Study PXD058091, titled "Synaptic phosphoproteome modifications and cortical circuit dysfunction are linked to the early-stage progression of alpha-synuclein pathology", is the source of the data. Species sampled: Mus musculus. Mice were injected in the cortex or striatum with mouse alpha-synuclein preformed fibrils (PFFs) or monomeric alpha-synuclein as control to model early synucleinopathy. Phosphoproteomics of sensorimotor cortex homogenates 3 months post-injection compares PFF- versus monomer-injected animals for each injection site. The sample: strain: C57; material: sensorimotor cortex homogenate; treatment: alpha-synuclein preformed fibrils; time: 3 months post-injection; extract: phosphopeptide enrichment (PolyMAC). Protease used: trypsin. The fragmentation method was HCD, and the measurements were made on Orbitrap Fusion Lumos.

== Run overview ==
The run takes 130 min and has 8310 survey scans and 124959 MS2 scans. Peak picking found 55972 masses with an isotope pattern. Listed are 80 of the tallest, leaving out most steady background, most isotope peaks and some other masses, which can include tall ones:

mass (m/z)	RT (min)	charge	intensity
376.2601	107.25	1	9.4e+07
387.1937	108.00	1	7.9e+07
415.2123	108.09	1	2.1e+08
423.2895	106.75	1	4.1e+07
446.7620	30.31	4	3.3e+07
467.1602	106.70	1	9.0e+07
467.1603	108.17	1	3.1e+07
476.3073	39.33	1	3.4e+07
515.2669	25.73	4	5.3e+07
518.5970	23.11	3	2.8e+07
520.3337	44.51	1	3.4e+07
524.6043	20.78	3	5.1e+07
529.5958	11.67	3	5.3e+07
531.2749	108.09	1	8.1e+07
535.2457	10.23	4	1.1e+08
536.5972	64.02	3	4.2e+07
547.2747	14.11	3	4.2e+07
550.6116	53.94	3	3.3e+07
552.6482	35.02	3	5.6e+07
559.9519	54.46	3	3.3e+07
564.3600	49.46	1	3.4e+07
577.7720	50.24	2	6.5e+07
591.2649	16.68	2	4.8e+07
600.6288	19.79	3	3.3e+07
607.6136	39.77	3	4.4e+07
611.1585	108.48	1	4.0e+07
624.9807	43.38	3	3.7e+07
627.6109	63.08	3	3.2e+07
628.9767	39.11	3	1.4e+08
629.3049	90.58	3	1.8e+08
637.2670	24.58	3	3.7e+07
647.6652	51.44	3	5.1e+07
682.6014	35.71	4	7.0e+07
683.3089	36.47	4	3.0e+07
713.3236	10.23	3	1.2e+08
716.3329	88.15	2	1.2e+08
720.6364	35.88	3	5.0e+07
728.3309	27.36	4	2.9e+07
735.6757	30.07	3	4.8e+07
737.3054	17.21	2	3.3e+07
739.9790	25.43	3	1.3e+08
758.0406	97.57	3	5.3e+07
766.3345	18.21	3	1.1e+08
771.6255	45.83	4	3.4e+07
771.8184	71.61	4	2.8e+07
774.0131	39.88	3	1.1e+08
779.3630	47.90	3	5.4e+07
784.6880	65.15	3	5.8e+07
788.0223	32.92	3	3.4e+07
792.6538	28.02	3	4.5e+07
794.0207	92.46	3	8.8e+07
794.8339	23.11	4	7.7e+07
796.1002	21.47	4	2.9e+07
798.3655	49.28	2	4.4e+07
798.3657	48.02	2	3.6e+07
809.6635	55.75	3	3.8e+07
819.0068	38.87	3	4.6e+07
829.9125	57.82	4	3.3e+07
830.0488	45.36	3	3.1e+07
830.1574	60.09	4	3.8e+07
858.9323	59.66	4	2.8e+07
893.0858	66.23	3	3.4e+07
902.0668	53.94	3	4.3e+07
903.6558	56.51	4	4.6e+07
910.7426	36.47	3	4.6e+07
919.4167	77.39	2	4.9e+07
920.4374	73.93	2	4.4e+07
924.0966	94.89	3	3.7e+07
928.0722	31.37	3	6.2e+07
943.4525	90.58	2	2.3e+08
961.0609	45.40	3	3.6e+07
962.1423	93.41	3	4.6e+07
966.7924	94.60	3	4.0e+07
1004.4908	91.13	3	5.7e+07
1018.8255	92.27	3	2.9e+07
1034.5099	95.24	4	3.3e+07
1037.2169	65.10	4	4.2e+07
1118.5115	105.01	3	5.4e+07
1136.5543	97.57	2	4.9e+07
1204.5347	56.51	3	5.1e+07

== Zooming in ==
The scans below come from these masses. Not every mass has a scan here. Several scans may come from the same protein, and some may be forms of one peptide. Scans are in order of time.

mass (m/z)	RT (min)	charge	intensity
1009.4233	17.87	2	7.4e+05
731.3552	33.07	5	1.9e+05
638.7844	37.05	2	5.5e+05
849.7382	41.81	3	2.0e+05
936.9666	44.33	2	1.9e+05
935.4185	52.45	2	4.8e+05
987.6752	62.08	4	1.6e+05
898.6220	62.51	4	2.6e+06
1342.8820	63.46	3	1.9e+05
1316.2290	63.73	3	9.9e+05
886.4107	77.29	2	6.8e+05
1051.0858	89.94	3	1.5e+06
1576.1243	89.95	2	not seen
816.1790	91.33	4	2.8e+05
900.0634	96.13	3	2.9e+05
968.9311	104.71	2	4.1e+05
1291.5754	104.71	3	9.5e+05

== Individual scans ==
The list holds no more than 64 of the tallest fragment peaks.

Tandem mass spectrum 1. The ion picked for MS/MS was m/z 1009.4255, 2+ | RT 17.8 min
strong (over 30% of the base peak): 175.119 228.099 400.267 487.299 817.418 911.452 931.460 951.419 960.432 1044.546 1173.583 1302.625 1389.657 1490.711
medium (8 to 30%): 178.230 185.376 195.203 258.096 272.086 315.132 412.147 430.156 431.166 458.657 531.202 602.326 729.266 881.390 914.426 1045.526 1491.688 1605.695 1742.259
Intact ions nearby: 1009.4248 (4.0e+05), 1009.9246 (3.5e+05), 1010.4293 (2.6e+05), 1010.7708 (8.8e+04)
ID: SAS[+79.9663]SDTSEELNSQDSPKR (more likely than not); SASS[+79.9663]DTSEELNSQDSPKR (less likely)
Annotated peaks, assuming the first: 175.119 [y1 +R], 400.267 [y3 +PK], 487.299 [y4 +S], 602.326 [y5 +D], 817.418 [y7 +SQ], 931.460 [y8 +N], 1044.546 [y9 +L], 1173.583 [y10 +E], 1302.625 [y11 +E], 1389.657 [y12 +S], 1490.711 [y13 +T], 914.426 [y8-17], 228.099 [b3-98], 315.132 [b4-98], 430.156 [b5-98], 531.202 [b6-98], 960.432 [p-98(2+)]

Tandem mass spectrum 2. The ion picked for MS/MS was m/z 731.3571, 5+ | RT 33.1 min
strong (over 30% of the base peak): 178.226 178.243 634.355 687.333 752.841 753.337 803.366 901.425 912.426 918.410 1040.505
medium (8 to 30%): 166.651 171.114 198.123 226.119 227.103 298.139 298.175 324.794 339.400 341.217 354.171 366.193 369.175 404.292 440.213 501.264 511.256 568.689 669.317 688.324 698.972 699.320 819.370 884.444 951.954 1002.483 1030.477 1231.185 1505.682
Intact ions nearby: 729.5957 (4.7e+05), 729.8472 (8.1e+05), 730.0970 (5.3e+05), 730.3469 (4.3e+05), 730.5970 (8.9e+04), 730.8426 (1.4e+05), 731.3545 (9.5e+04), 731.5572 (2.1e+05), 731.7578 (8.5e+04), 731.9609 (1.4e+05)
ID: KAQEETPQQPEAAAAVTTPVTPAGHSHPETNSNEK (highly likely)
Annotated peaks: 918.410 [y8], 752.841 [y14(2+)], 803.366 [y15(2+) +T], 901.425 [y17(2+) +PV], 951.954 [y18(2+) +T], 1002.483 [y19(2+) +T], 687.333 [b6], 912.426 [b8 +PQ], 1040.505 [b9 +Q], 669.317 [b12(2+) +PEA], 440.213 [b4-17], 884.444 [a8], 171.114 [int. AV], 198.123 [int. PQ-28], 226.119 [int. PQ], 227.103 [int. PE], 298.139 [int. PEA], 298.175 [int. TPV], 369.175 [int. PEAA], 753.337 [y14(2+) M+1]

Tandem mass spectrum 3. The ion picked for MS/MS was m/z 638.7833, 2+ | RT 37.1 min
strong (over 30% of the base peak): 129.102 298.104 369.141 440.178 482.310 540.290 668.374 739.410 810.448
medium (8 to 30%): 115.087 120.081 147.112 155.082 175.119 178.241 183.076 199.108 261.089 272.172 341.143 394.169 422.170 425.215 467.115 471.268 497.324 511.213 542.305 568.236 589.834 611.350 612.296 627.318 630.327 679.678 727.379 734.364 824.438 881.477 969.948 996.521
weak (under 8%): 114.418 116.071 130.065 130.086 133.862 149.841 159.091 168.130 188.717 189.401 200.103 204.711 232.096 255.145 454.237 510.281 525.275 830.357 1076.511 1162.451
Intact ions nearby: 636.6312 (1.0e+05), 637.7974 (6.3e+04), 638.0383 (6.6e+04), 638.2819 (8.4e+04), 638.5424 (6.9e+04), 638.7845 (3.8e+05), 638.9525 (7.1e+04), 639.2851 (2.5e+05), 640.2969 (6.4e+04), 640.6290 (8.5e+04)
ID: [+42.0106]-S[+79.9663]ADAAAGEPLPR (almost certain)
Annotated peaks: 175.119 [y1 +R], 272.172 [y2 +P], 482.310 [y4 +PL], 611.350 [y5 +E], 668.374 [y6 +G], 739.410 [y7 +A], 810.448 [y8 +A], 881.477 [y9 +A], 996.521 [y10 +D], 467.115 [b4], 255.145 [y2-17], 525.275 [y11-18(2+)], 183.076 [b2-98], 298.104 [b3-98], 369.141 [b4-98], 440.178 [b5-98], 511.213 [b6-98], 568.236 [b7-98], 200.103 [int. AAG]

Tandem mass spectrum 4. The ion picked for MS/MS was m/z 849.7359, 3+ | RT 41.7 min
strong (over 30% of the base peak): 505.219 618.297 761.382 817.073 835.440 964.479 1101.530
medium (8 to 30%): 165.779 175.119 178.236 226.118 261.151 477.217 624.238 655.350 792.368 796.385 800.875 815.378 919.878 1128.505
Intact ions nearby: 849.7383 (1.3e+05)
ID: [-17.0265]-QQQHLLQS[+79.9663]PVSHHEPESPHLR (highly likely)
Annotated peaks: 175.119 [y1 +R], 835.440 [y7], 964.479 [y8 +E], 1101.530 [y9 +H], 761.382 [y13(2+)], 505.219 [b4], 618.297 [b5 +L], 792.368 [b13(2+)], 477.217 [a4], 817.073 [p-98(3+)]

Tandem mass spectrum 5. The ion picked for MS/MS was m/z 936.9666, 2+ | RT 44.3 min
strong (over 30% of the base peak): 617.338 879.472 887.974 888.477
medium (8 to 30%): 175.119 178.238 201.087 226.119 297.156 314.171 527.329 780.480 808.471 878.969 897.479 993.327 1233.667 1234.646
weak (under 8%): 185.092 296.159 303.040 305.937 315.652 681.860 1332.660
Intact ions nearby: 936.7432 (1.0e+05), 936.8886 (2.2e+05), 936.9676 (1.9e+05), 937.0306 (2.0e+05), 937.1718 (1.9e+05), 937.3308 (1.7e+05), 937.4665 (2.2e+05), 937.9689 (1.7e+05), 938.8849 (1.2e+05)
ID: EALVEPASES[+79.9663]PRPALAR (more likely than not); EALVEPAS[+79.9663]ESPRPALAR (less likely)
Annotated peaks, assuming the first: 175.119 [y1 +R], 527.329 [y5], 780.480 [y7 +PR], 201.087 [b2 +EA], 314.171 [b3 +L], 1233.667 [y12-98], 617.338 [y12-98(2+)], 681.860 [y13-98(2+)], 296.159 [b3-18], 887.974 [p-98(2+)], 888.477 [p-98(2+) M+1]

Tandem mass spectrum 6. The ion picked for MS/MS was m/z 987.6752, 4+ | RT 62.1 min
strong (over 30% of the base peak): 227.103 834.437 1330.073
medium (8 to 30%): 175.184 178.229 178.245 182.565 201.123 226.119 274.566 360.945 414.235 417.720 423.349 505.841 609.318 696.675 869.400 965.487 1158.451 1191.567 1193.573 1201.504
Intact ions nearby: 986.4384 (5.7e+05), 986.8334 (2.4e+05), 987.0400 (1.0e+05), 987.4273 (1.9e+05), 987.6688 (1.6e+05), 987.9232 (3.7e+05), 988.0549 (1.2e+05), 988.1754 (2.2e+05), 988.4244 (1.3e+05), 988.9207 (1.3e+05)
ID: DLKGPSSQEDESGGLEDS[+79.9663]PDRGAC[+57.0215]STPEMPQFESVK selected as M+1 (less likely); DLKGPSSQEDESGGLEDSPDRGAC[+57.0215]ST[+79.9663]PEMPQFESVK selected as M+1 (less likely); DLKGPSSQEDESGGLEDSPDRGAC[+57.0215]S[+79.9663]TPEMPQFESVK selected as M+1 (less likely); DLKGPSS[+79.9663]QEDESGGLEDSPDRGAC[+57.0215]STPEMPQFESVK selected as M+1 (less likely)
Annotated peaks, assuming the first: 609.318 [y5], 834.437 [y7 +PQ], 417.720 [y7(2+)], 965.487 [y8 +M], 1191.567 [y10 +PE], 414.235 [b4], 201.123 [a2], 226.119 [int. PQ], 227.103 [int. PE]

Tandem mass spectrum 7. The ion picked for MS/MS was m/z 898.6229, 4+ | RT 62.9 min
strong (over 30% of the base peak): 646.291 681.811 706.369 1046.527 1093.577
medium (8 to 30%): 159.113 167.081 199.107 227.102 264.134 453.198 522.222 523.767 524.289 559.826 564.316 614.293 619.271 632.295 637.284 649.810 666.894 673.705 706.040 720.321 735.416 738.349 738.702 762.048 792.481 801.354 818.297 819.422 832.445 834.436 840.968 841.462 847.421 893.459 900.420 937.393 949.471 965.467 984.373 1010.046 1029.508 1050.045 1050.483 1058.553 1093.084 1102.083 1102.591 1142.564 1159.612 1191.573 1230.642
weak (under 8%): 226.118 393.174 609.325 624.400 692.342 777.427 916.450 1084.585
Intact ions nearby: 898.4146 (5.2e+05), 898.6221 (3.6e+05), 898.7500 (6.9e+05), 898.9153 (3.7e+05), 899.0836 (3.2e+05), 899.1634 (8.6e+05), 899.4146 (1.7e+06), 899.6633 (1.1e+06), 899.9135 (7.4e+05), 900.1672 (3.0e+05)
ID: GPSSQEDESGGLEDS[+79.9663]PDRGAC[+57.0215]STPEMPQFESVK selected as M+1 (less likely); GPSSQEDESGGLEDSPDRGAC[+57.0215]ST[+79.9663]PEMPQFESVK selected as M+1 (less likely); GPSS[+79.9663]QEDESGGLEDSPDRGAC[+57.0215]STPEMPQFESVK selected as M+1 (less likely); GPS[+79.9663]SQEDESGGLEDSPDRGAC[+57.0215]STPEMPQFESVK selected as M+1 (less likely)
Annotated peaks, assuming the first: 609.325 [y5], 834.436 [y7 +PQ], 965.467 [y8 +M], 1191.573 [y10 +PE], 681.811 [y12-17(2+)]

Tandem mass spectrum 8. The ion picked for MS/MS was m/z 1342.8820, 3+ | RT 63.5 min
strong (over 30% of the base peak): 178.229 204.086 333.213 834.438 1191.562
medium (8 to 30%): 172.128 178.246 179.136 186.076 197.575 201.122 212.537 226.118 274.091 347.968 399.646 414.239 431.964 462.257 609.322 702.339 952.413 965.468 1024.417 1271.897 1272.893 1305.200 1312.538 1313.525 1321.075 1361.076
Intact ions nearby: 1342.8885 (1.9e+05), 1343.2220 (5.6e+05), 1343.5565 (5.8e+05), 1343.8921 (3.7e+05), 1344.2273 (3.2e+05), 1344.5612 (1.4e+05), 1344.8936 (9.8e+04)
ID: DLKGPSSQEDESGGLEDS[+79.9663]PDRGAC[+57.0215]ST[+79.9663]PEMPQFESVK (less likely); DLKGPSS[+79.9663]QEDESGGLEDS[+79.9663]PDRGAC[+57.0215]STPEMPQFESVK (less likely); DLKGPS[+79.9663]SQEDESGGLEDS[+79.9663]PDRGAC[+57.0215]STPEMPQFESVK (less likely); DLKGPSSQEDESGGLEDS[+79.9663]PDRGAC[+57.0215]S[+79.9663]TPEMPQFESVK (less likely)
Annotated peaks, assuming the first: 333.213 [y3 +SVK], 462.257 [y4 +E], 609.322 [y5 +F], 834.438 [y7 +PQ], 965.468 [y8 +M], 1191.562 [y10 +PE], 952.413 [y16(2+)], 414.239 [b4], 1313.525 [b13-17], 201.122 [a2], 226.118 [int. PQ]

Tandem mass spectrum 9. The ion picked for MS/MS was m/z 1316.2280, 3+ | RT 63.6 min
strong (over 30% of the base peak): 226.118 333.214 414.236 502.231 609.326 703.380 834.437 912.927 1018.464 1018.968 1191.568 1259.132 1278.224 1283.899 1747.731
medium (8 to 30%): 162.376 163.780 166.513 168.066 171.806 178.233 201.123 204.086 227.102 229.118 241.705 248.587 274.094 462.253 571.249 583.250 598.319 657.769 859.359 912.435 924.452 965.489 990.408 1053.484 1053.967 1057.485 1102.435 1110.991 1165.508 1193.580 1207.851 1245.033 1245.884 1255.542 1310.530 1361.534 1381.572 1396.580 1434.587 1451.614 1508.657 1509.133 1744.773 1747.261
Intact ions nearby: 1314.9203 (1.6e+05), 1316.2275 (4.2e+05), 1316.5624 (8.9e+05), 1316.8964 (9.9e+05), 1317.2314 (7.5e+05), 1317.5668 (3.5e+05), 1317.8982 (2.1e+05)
ID: DLKGPSSQEDESGGLEDS[+79.9663]PDRGAC[+57.0215]STPEMPQFESVK (more likely than not); DLKGPSSQEDES[+79.9663]GGLEDSPDRGAC[+57.0215]STPEMPQFESVK (less likely)
Annotated peaks, assuming the first: 333.214 [y3 +SVK], 462.253 [y4 +E], 609.326 [y5 +F], 834.437 [y7 +PQ], 965.489 [y8 +M], 1191.568 [y10 +PE], 912.435 [y16(2+)], 1018.464 [y18(2+) +PD], 229.118 [b2 +DL], 414.236 [b4 +KG], 598.319 [b6 +PS], 1057.485 [b10], 1744.773 [b17], 924.452 [b9-18], 1255.542 [b12-18], 201.123 [a2], 502.231 [int. PQFE], 1018.968 [y18(2+) M+1]

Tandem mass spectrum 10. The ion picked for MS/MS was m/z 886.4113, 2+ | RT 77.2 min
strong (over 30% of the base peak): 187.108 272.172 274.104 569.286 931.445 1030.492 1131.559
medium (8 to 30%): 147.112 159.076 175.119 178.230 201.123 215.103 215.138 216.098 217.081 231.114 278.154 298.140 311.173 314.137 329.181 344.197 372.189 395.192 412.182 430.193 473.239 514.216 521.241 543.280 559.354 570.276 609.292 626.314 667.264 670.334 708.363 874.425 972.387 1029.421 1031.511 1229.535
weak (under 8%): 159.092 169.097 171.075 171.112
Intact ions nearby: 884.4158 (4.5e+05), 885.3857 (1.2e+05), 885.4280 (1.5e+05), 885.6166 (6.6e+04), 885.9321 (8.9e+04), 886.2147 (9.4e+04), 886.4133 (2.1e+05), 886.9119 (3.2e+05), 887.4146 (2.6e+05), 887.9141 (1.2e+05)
ID: DVTNLTVGGFTPMS[+79.9663]PR (almost certain)
Annotated peaks: 175.119 [y1 +R], 272.172 [y2 +P], 667.264 [y5 +PMS[+79.9663]], 1029.421 [y9], 1229.535 [y11 +TV], 215.103 [b2 +DV], 430.193 [b4 +TN], 543.280 [b5 +L], 569.286 [y5-98], 670.334 [y6-98], 874.425 [y8-98], 931.445 [y9-98], 1131.559 [y11-98], 298.140 [b3-18], 412.182 [b4-18], 626.314 [b6-18], 187.108 [a2], 201.123 [int. VT], 215.138 [int. LT], 216.098 [int. TN], 311.173 [int. TNL-18], 329.181 [int. TNL]

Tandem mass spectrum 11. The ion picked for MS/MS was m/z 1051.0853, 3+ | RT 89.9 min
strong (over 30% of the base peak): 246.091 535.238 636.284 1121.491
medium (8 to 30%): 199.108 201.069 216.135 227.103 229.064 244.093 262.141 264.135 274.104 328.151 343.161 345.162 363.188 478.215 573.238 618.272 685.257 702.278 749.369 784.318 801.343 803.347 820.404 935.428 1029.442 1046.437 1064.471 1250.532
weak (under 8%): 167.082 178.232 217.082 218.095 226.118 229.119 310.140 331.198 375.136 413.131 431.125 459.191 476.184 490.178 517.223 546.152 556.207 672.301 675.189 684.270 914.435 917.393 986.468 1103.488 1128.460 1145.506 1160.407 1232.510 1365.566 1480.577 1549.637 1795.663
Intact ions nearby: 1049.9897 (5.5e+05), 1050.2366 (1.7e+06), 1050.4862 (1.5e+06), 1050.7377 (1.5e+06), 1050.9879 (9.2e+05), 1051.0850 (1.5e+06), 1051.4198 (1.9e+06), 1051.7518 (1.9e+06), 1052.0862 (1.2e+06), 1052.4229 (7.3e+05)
ID: MNVPETMNEVLDMS[+79.9663]DDEGEDAITGDTDK (almost certain)
Annotated peaks: 262.141 [y2 +DK], 363.188 [y3 +T], 478.215 [y4 +D], 535.238 [y5 +G], 636.284 [y6 +T], 749.369 [y7 +I], 820.404 [y8 +A], 935.428 [y9 +D], 1064.471 [y10 +E], 1121.491 [y11 +G], 1250.532 [y12 +E], 1365.566 [y13 +D], 1480.577 [y14 +D], 246.091 [b2 +MN], 345.162 [b3 +V], 672.301 [b6 +PET], 803.347 [b7 +M], 917.393 [b8 +N], 1046.437 [b9 +E], 1145.506 [b10 +V], 517.223 [y5-18], 618.272 [y6-18], 1103.488 [y11-18], 1232.510 [y12-18], 1549.637 [y15-98], 1795.663 [y17-98], 229.064 [b2-17], 1128.460 [b10-17], 218.095 [a2], 199.108 [int. PE-28], 217.082 [int. DT], 227.103 [int. PE], 229.119 [int. EV], 244.093 [int. NE], 274.104 [int. TGD], 310.140 [int. PET-18], 328.151 [int. PET], 343.161 [int. NEV], 375.136 [int. MNE], 459.191 [int. PETM], 476.184 [int. ETMN], 573.238 [int. PETMN], 702.278 [int. PETMNE]

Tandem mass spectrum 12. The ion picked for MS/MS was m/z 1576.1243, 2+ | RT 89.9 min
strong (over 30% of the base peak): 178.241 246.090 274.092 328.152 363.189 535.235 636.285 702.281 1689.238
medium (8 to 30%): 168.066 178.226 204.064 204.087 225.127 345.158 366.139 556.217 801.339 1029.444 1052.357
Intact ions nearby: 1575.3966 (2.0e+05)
ID: MNVPETMNEVLDMS[+79.9663]DDEGEDAITGDTDK (about even); MNVPET[+79.9663]MNEVLDMSDDEGEDAITGDTDK (less likely)
Annotated peaks, assuming the first: 363.189 [y3 +TDK], 535.235 [y5 +GD], 636.285 [y6 +T], 246.090 [b2 +MN], 345.158 [b3 +V], 328.152 [int. PET]

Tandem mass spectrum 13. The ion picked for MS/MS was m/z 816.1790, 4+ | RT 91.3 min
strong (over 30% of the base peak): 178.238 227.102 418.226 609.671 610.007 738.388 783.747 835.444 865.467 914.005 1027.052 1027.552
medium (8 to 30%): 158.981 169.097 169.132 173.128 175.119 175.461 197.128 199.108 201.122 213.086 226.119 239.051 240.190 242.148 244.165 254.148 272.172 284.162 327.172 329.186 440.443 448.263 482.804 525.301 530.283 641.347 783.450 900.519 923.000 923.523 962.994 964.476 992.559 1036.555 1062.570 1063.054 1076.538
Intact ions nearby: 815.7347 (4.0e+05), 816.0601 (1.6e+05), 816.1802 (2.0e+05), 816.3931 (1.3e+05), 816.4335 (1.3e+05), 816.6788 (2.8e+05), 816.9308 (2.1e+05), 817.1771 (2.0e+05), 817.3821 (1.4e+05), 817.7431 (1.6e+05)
ID: GALSPVLMLSAAPEPPPRPPPALS[+79.9663]PPGPGSAPR (highly likely)
Annotated peaks: 175.119 [y1 +R], 272.172 [y2 +P], 641.347 [y7], 738.388 [y8 +P], 835.444 [y9 +P], 418.226 [y9(2+)], 962.994 [y19(2+)], 242.148 [b3 +GAL], 329.186 [b4 +S], 525.301 [b6 +PV], 865.467 [y18-98(2+)], 914.005 [y19-98(2+)], 1027.052 [y21-98(2+)], 1062.570 [y22-98(2+)], 284.162 [int. SPV], 1027.552 [y21-98(2+) M+1]

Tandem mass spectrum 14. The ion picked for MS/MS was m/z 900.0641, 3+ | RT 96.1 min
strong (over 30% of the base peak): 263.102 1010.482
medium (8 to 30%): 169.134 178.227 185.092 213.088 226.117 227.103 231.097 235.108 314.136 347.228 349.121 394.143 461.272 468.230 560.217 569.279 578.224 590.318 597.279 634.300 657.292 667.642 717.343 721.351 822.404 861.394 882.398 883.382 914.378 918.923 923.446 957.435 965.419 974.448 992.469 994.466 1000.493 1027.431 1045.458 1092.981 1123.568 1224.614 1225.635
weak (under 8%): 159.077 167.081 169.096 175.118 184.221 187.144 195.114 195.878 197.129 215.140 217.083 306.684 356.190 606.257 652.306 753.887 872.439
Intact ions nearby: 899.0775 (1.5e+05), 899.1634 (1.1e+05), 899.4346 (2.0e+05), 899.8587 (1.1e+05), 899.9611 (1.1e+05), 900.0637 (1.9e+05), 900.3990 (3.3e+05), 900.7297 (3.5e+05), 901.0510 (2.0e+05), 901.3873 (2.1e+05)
ID: DFMTT[+79.9663]PPC[+57.0215]ITTETISTTMENSLK (more likely than not); DFMT[+79.9663]TPPC[+57.0215]ITTETISTTMENSLK (less likely); DFMTTPPC[+57.0215]IT[+79.9663]TETISTTMENSLK (less likely)
Annotated peaks, assuming the first: 347.228 [y3 +SLK], 461.272 [y4 +N], 590.318 [y5 +E], 721.351 [y6 +M], 822.404 [y7 +T], 923.446 [y8 +T], 1010.482 [y9 +S], 1123.568 [y10 +I], 1224.614 [y11 +T], 263.102 [b2 +DF], 394.143 [b3 +M], 992.469 [y9-18], 578.224 [b5-98], 1045.458 [b9-98], 235.108 [a2], 187.144 [int. IT-28], 195.114 [int. PP], 197.129 [int. IT-18], 213.088 [int. TE-18], 215.140 [int. IT], 231.097 [int. TE], 468.230 [int. PPC[+57.0215]I], 569.279 [int. PPC[+57.0215]IT]

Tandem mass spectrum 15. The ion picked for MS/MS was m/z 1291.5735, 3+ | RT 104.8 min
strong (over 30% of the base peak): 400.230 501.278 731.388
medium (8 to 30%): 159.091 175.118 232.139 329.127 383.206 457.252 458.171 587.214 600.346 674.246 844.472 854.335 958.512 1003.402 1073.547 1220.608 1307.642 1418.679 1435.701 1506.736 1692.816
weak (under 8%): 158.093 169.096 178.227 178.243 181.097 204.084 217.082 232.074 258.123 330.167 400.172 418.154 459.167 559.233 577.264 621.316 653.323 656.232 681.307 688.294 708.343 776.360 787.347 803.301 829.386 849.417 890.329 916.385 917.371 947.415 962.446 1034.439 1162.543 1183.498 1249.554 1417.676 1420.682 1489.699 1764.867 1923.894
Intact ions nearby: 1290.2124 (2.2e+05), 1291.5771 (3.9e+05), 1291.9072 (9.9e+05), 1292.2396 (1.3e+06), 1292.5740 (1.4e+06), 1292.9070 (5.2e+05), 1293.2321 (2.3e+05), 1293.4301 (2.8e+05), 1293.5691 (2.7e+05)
ID: TDIPAC[+57.0215]EESPT[+79.9663]PTLEEVC[+57.0215]AWAQSFDNLMVTPAGR (more likely than not); TDIPAC[+57.0215]EESPTPT[+79.9663]LEEVC[+57.0215]AWAQSFDNLMVTPAGR (less likely); TDIPAC[+57.0215]EES[+79.9663]PTPTLEEVC[+57.0215]AWAQSFDNLMVTPAGR (less likely)
Annotated peaks, assuming the first: 175.118 [y1 +R], 232.139 [y2 +G], 400.230 [y4 +PA], 501.278 [y5 +T], 600.346 [y6 +V], 731.388 [y7 +M], 844.472 [y8 +L], 958.512 [y9 +N], 1073.547 [y10 +D], 1220.608 [y11 +F], 1307.642 [y12 +S], 1435.701 [y13 +Q], 1506.736 [y14 +A], 1692.816 [y15 +W], 1923.894 [y17 +C[+57.0215]A], 962.446 [y17(2+)], 217.082 [b2 +TD], 330.167 [b3 +I], 1003.402 [b9], 158.093 [y1-17], 383.206 [y4-17], 1418.679 [y13-17], 1489.699 [y14-17], 1183.498 [b11-98], 169.096 [int. PA], 232.074 [int. AC[+57.0215]], 258.123 [int. AW], 329.127 [int. PAC[+57.0215]], 418.154 [int. C[+57.0215]AW], 458.171 [int. PAC[+57.0215]E], 587.214 [int. PAC[+57.0215]EE], 674.246 [int. PAC[+57.0215]EES], 159.091 [imm. W]

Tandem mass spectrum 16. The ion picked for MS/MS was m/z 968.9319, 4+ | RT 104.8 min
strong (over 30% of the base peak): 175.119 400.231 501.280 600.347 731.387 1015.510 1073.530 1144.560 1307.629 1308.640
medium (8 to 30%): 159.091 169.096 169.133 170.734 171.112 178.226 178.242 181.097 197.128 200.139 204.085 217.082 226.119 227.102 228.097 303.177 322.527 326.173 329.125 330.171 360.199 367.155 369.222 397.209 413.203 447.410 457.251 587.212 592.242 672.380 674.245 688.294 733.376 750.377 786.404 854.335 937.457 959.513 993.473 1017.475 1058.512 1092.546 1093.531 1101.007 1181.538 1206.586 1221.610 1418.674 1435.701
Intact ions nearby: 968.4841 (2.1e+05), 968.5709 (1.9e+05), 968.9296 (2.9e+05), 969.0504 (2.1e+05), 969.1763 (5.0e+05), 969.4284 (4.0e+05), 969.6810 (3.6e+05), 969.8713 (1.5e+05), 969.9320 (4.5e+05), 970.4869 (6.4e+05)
ID: TDIPAC[+57.0215]EES[+79.9663]PTPTLEEVC[+57.0215]AWAQSFDNLMVTPAGR (more likely than not); TDIPAC[+57.0215]EESPT[+79.9663]PTLEEVC[+57.0215]AWAQSFDNLMVTPAGR (less likely)
Annotated peaks, assuming the first: 175.119 [y1 +R], 303.177 [y3 +AG], 400.231 [y4 +P], 501.280 [y5 +T], 600.347 [y6 +V], 731.387 [y7 +M], 1435.701 [y13], 217.082 [b2 +TD], 1418.674 [y13-17], 169.096 [int. PA], 226.119 [int. PAG], 326.173 [int. DIP], 397.209 [int. DIPA], 587.212 [int. PAC[+57.0215]EE], 159.091 [imm. W]

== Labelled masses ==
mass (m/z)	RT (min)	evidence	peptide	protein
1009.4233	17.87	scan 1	SAS[+79.9663]SDTSEELNSQDSPKR (site uncertain)	Nherf1
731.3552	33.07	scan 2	KAQEETPQQPEAAAAVTTPVTPAGHSHPETNSNEK	Epb41l1
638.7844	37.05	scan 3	[+42.0106]-S[+79.9663]ADAAAGEPLPR	Nherf1
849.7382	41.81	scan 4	[-17.0265]-QQQHLLQS[+79.9663]PVSHHEPESPHLR	Arfgef1
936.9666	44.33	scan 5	EALVEPASES[+79.9663]PRPALAR (site uncertain)	Nherf1
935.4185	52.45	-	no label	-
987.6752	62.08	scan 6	DLKGPSSQEDESGGLEDS[+79.9663]PDRGAC[+57.0215]STPEMPQFESVK selected as M+1 (only a guess)	Epb41l1, if the peptide is right
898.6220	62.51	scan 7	GPSSQEDESGGLEDS[+79.9663]PDRGAC[+57.0215]STPEMPQFESVK selected as M+1 (only a guess)	Epb41l1, if the peptide is right
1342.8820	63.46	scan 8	DLKGPSSQEDESGGLEDS[+79.9663]PDRGAC[+57.0215]ST[+79.9663]PEMPQFESVK (only a guess)	Epb41l1, if the peptide is right
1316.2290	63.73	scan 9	DLKGPSSQEDESGGLEDS[+79.9663]PDRGAC[+57.0215]STPEMPQFESVK (uncertain)	Epb41l1, if the peptide is right
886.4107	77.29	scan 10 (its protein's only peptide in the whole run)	DVTNLTVGGFTPMS[+79.9663]PR	Supt5h (rests on one peptide)
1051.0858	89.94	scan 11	MNVPETMNEVLDMS[+79.9663]DDEGEDAITGDTDK	Ank3
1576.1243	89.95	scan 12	MNVPETMNEVLDMS[+79.9663]DDEGEDAITGDTDK (only a guess)	Ank3, if the peptide is right
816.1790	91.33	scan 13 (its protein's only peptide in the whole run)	GALSPVLMLSAAPEPPPRPPPALS[+79.9663]PPGPGSAPR	Ttc9b (rests on one peptide)
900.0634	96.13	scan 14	DFMTT[+79.9663]PPC[+57.0215]ITTETISTTMENSLK (site uncertain)	Epb41l1
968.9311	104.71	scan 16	TDIPAC[+57.0215]EES[+79.9663]PTPTLEEVC[+57.0215]AWAQSFDNLMVTPAGR (site uncertain)	Rgs20
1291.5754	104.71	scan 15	TDIPAC[+57.0215]EESPT[+79.9663]PTLEEVC[+57.0215]AWAQSFDNLMVTPAGR (site uncertain)	Rgs20

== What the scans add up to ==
- Scans 1, 3 and 5: 3 peptides of Na(+)/H(+) exchange regulatory cofactor NHE-RF1 (Nherf1, P70441). These scans cover residues 2-13 and 266-300 of its 355 residues.
- Scans 2 and 14: 2 peptides of Erythrocyte membrane protein band 4.1 like 1 (Epb41l1, E9PV14). These scans cover residues 13-47 and 1414-1436 of its 1556 residues. Scans 6, 7, 8 and 9 may belong here too.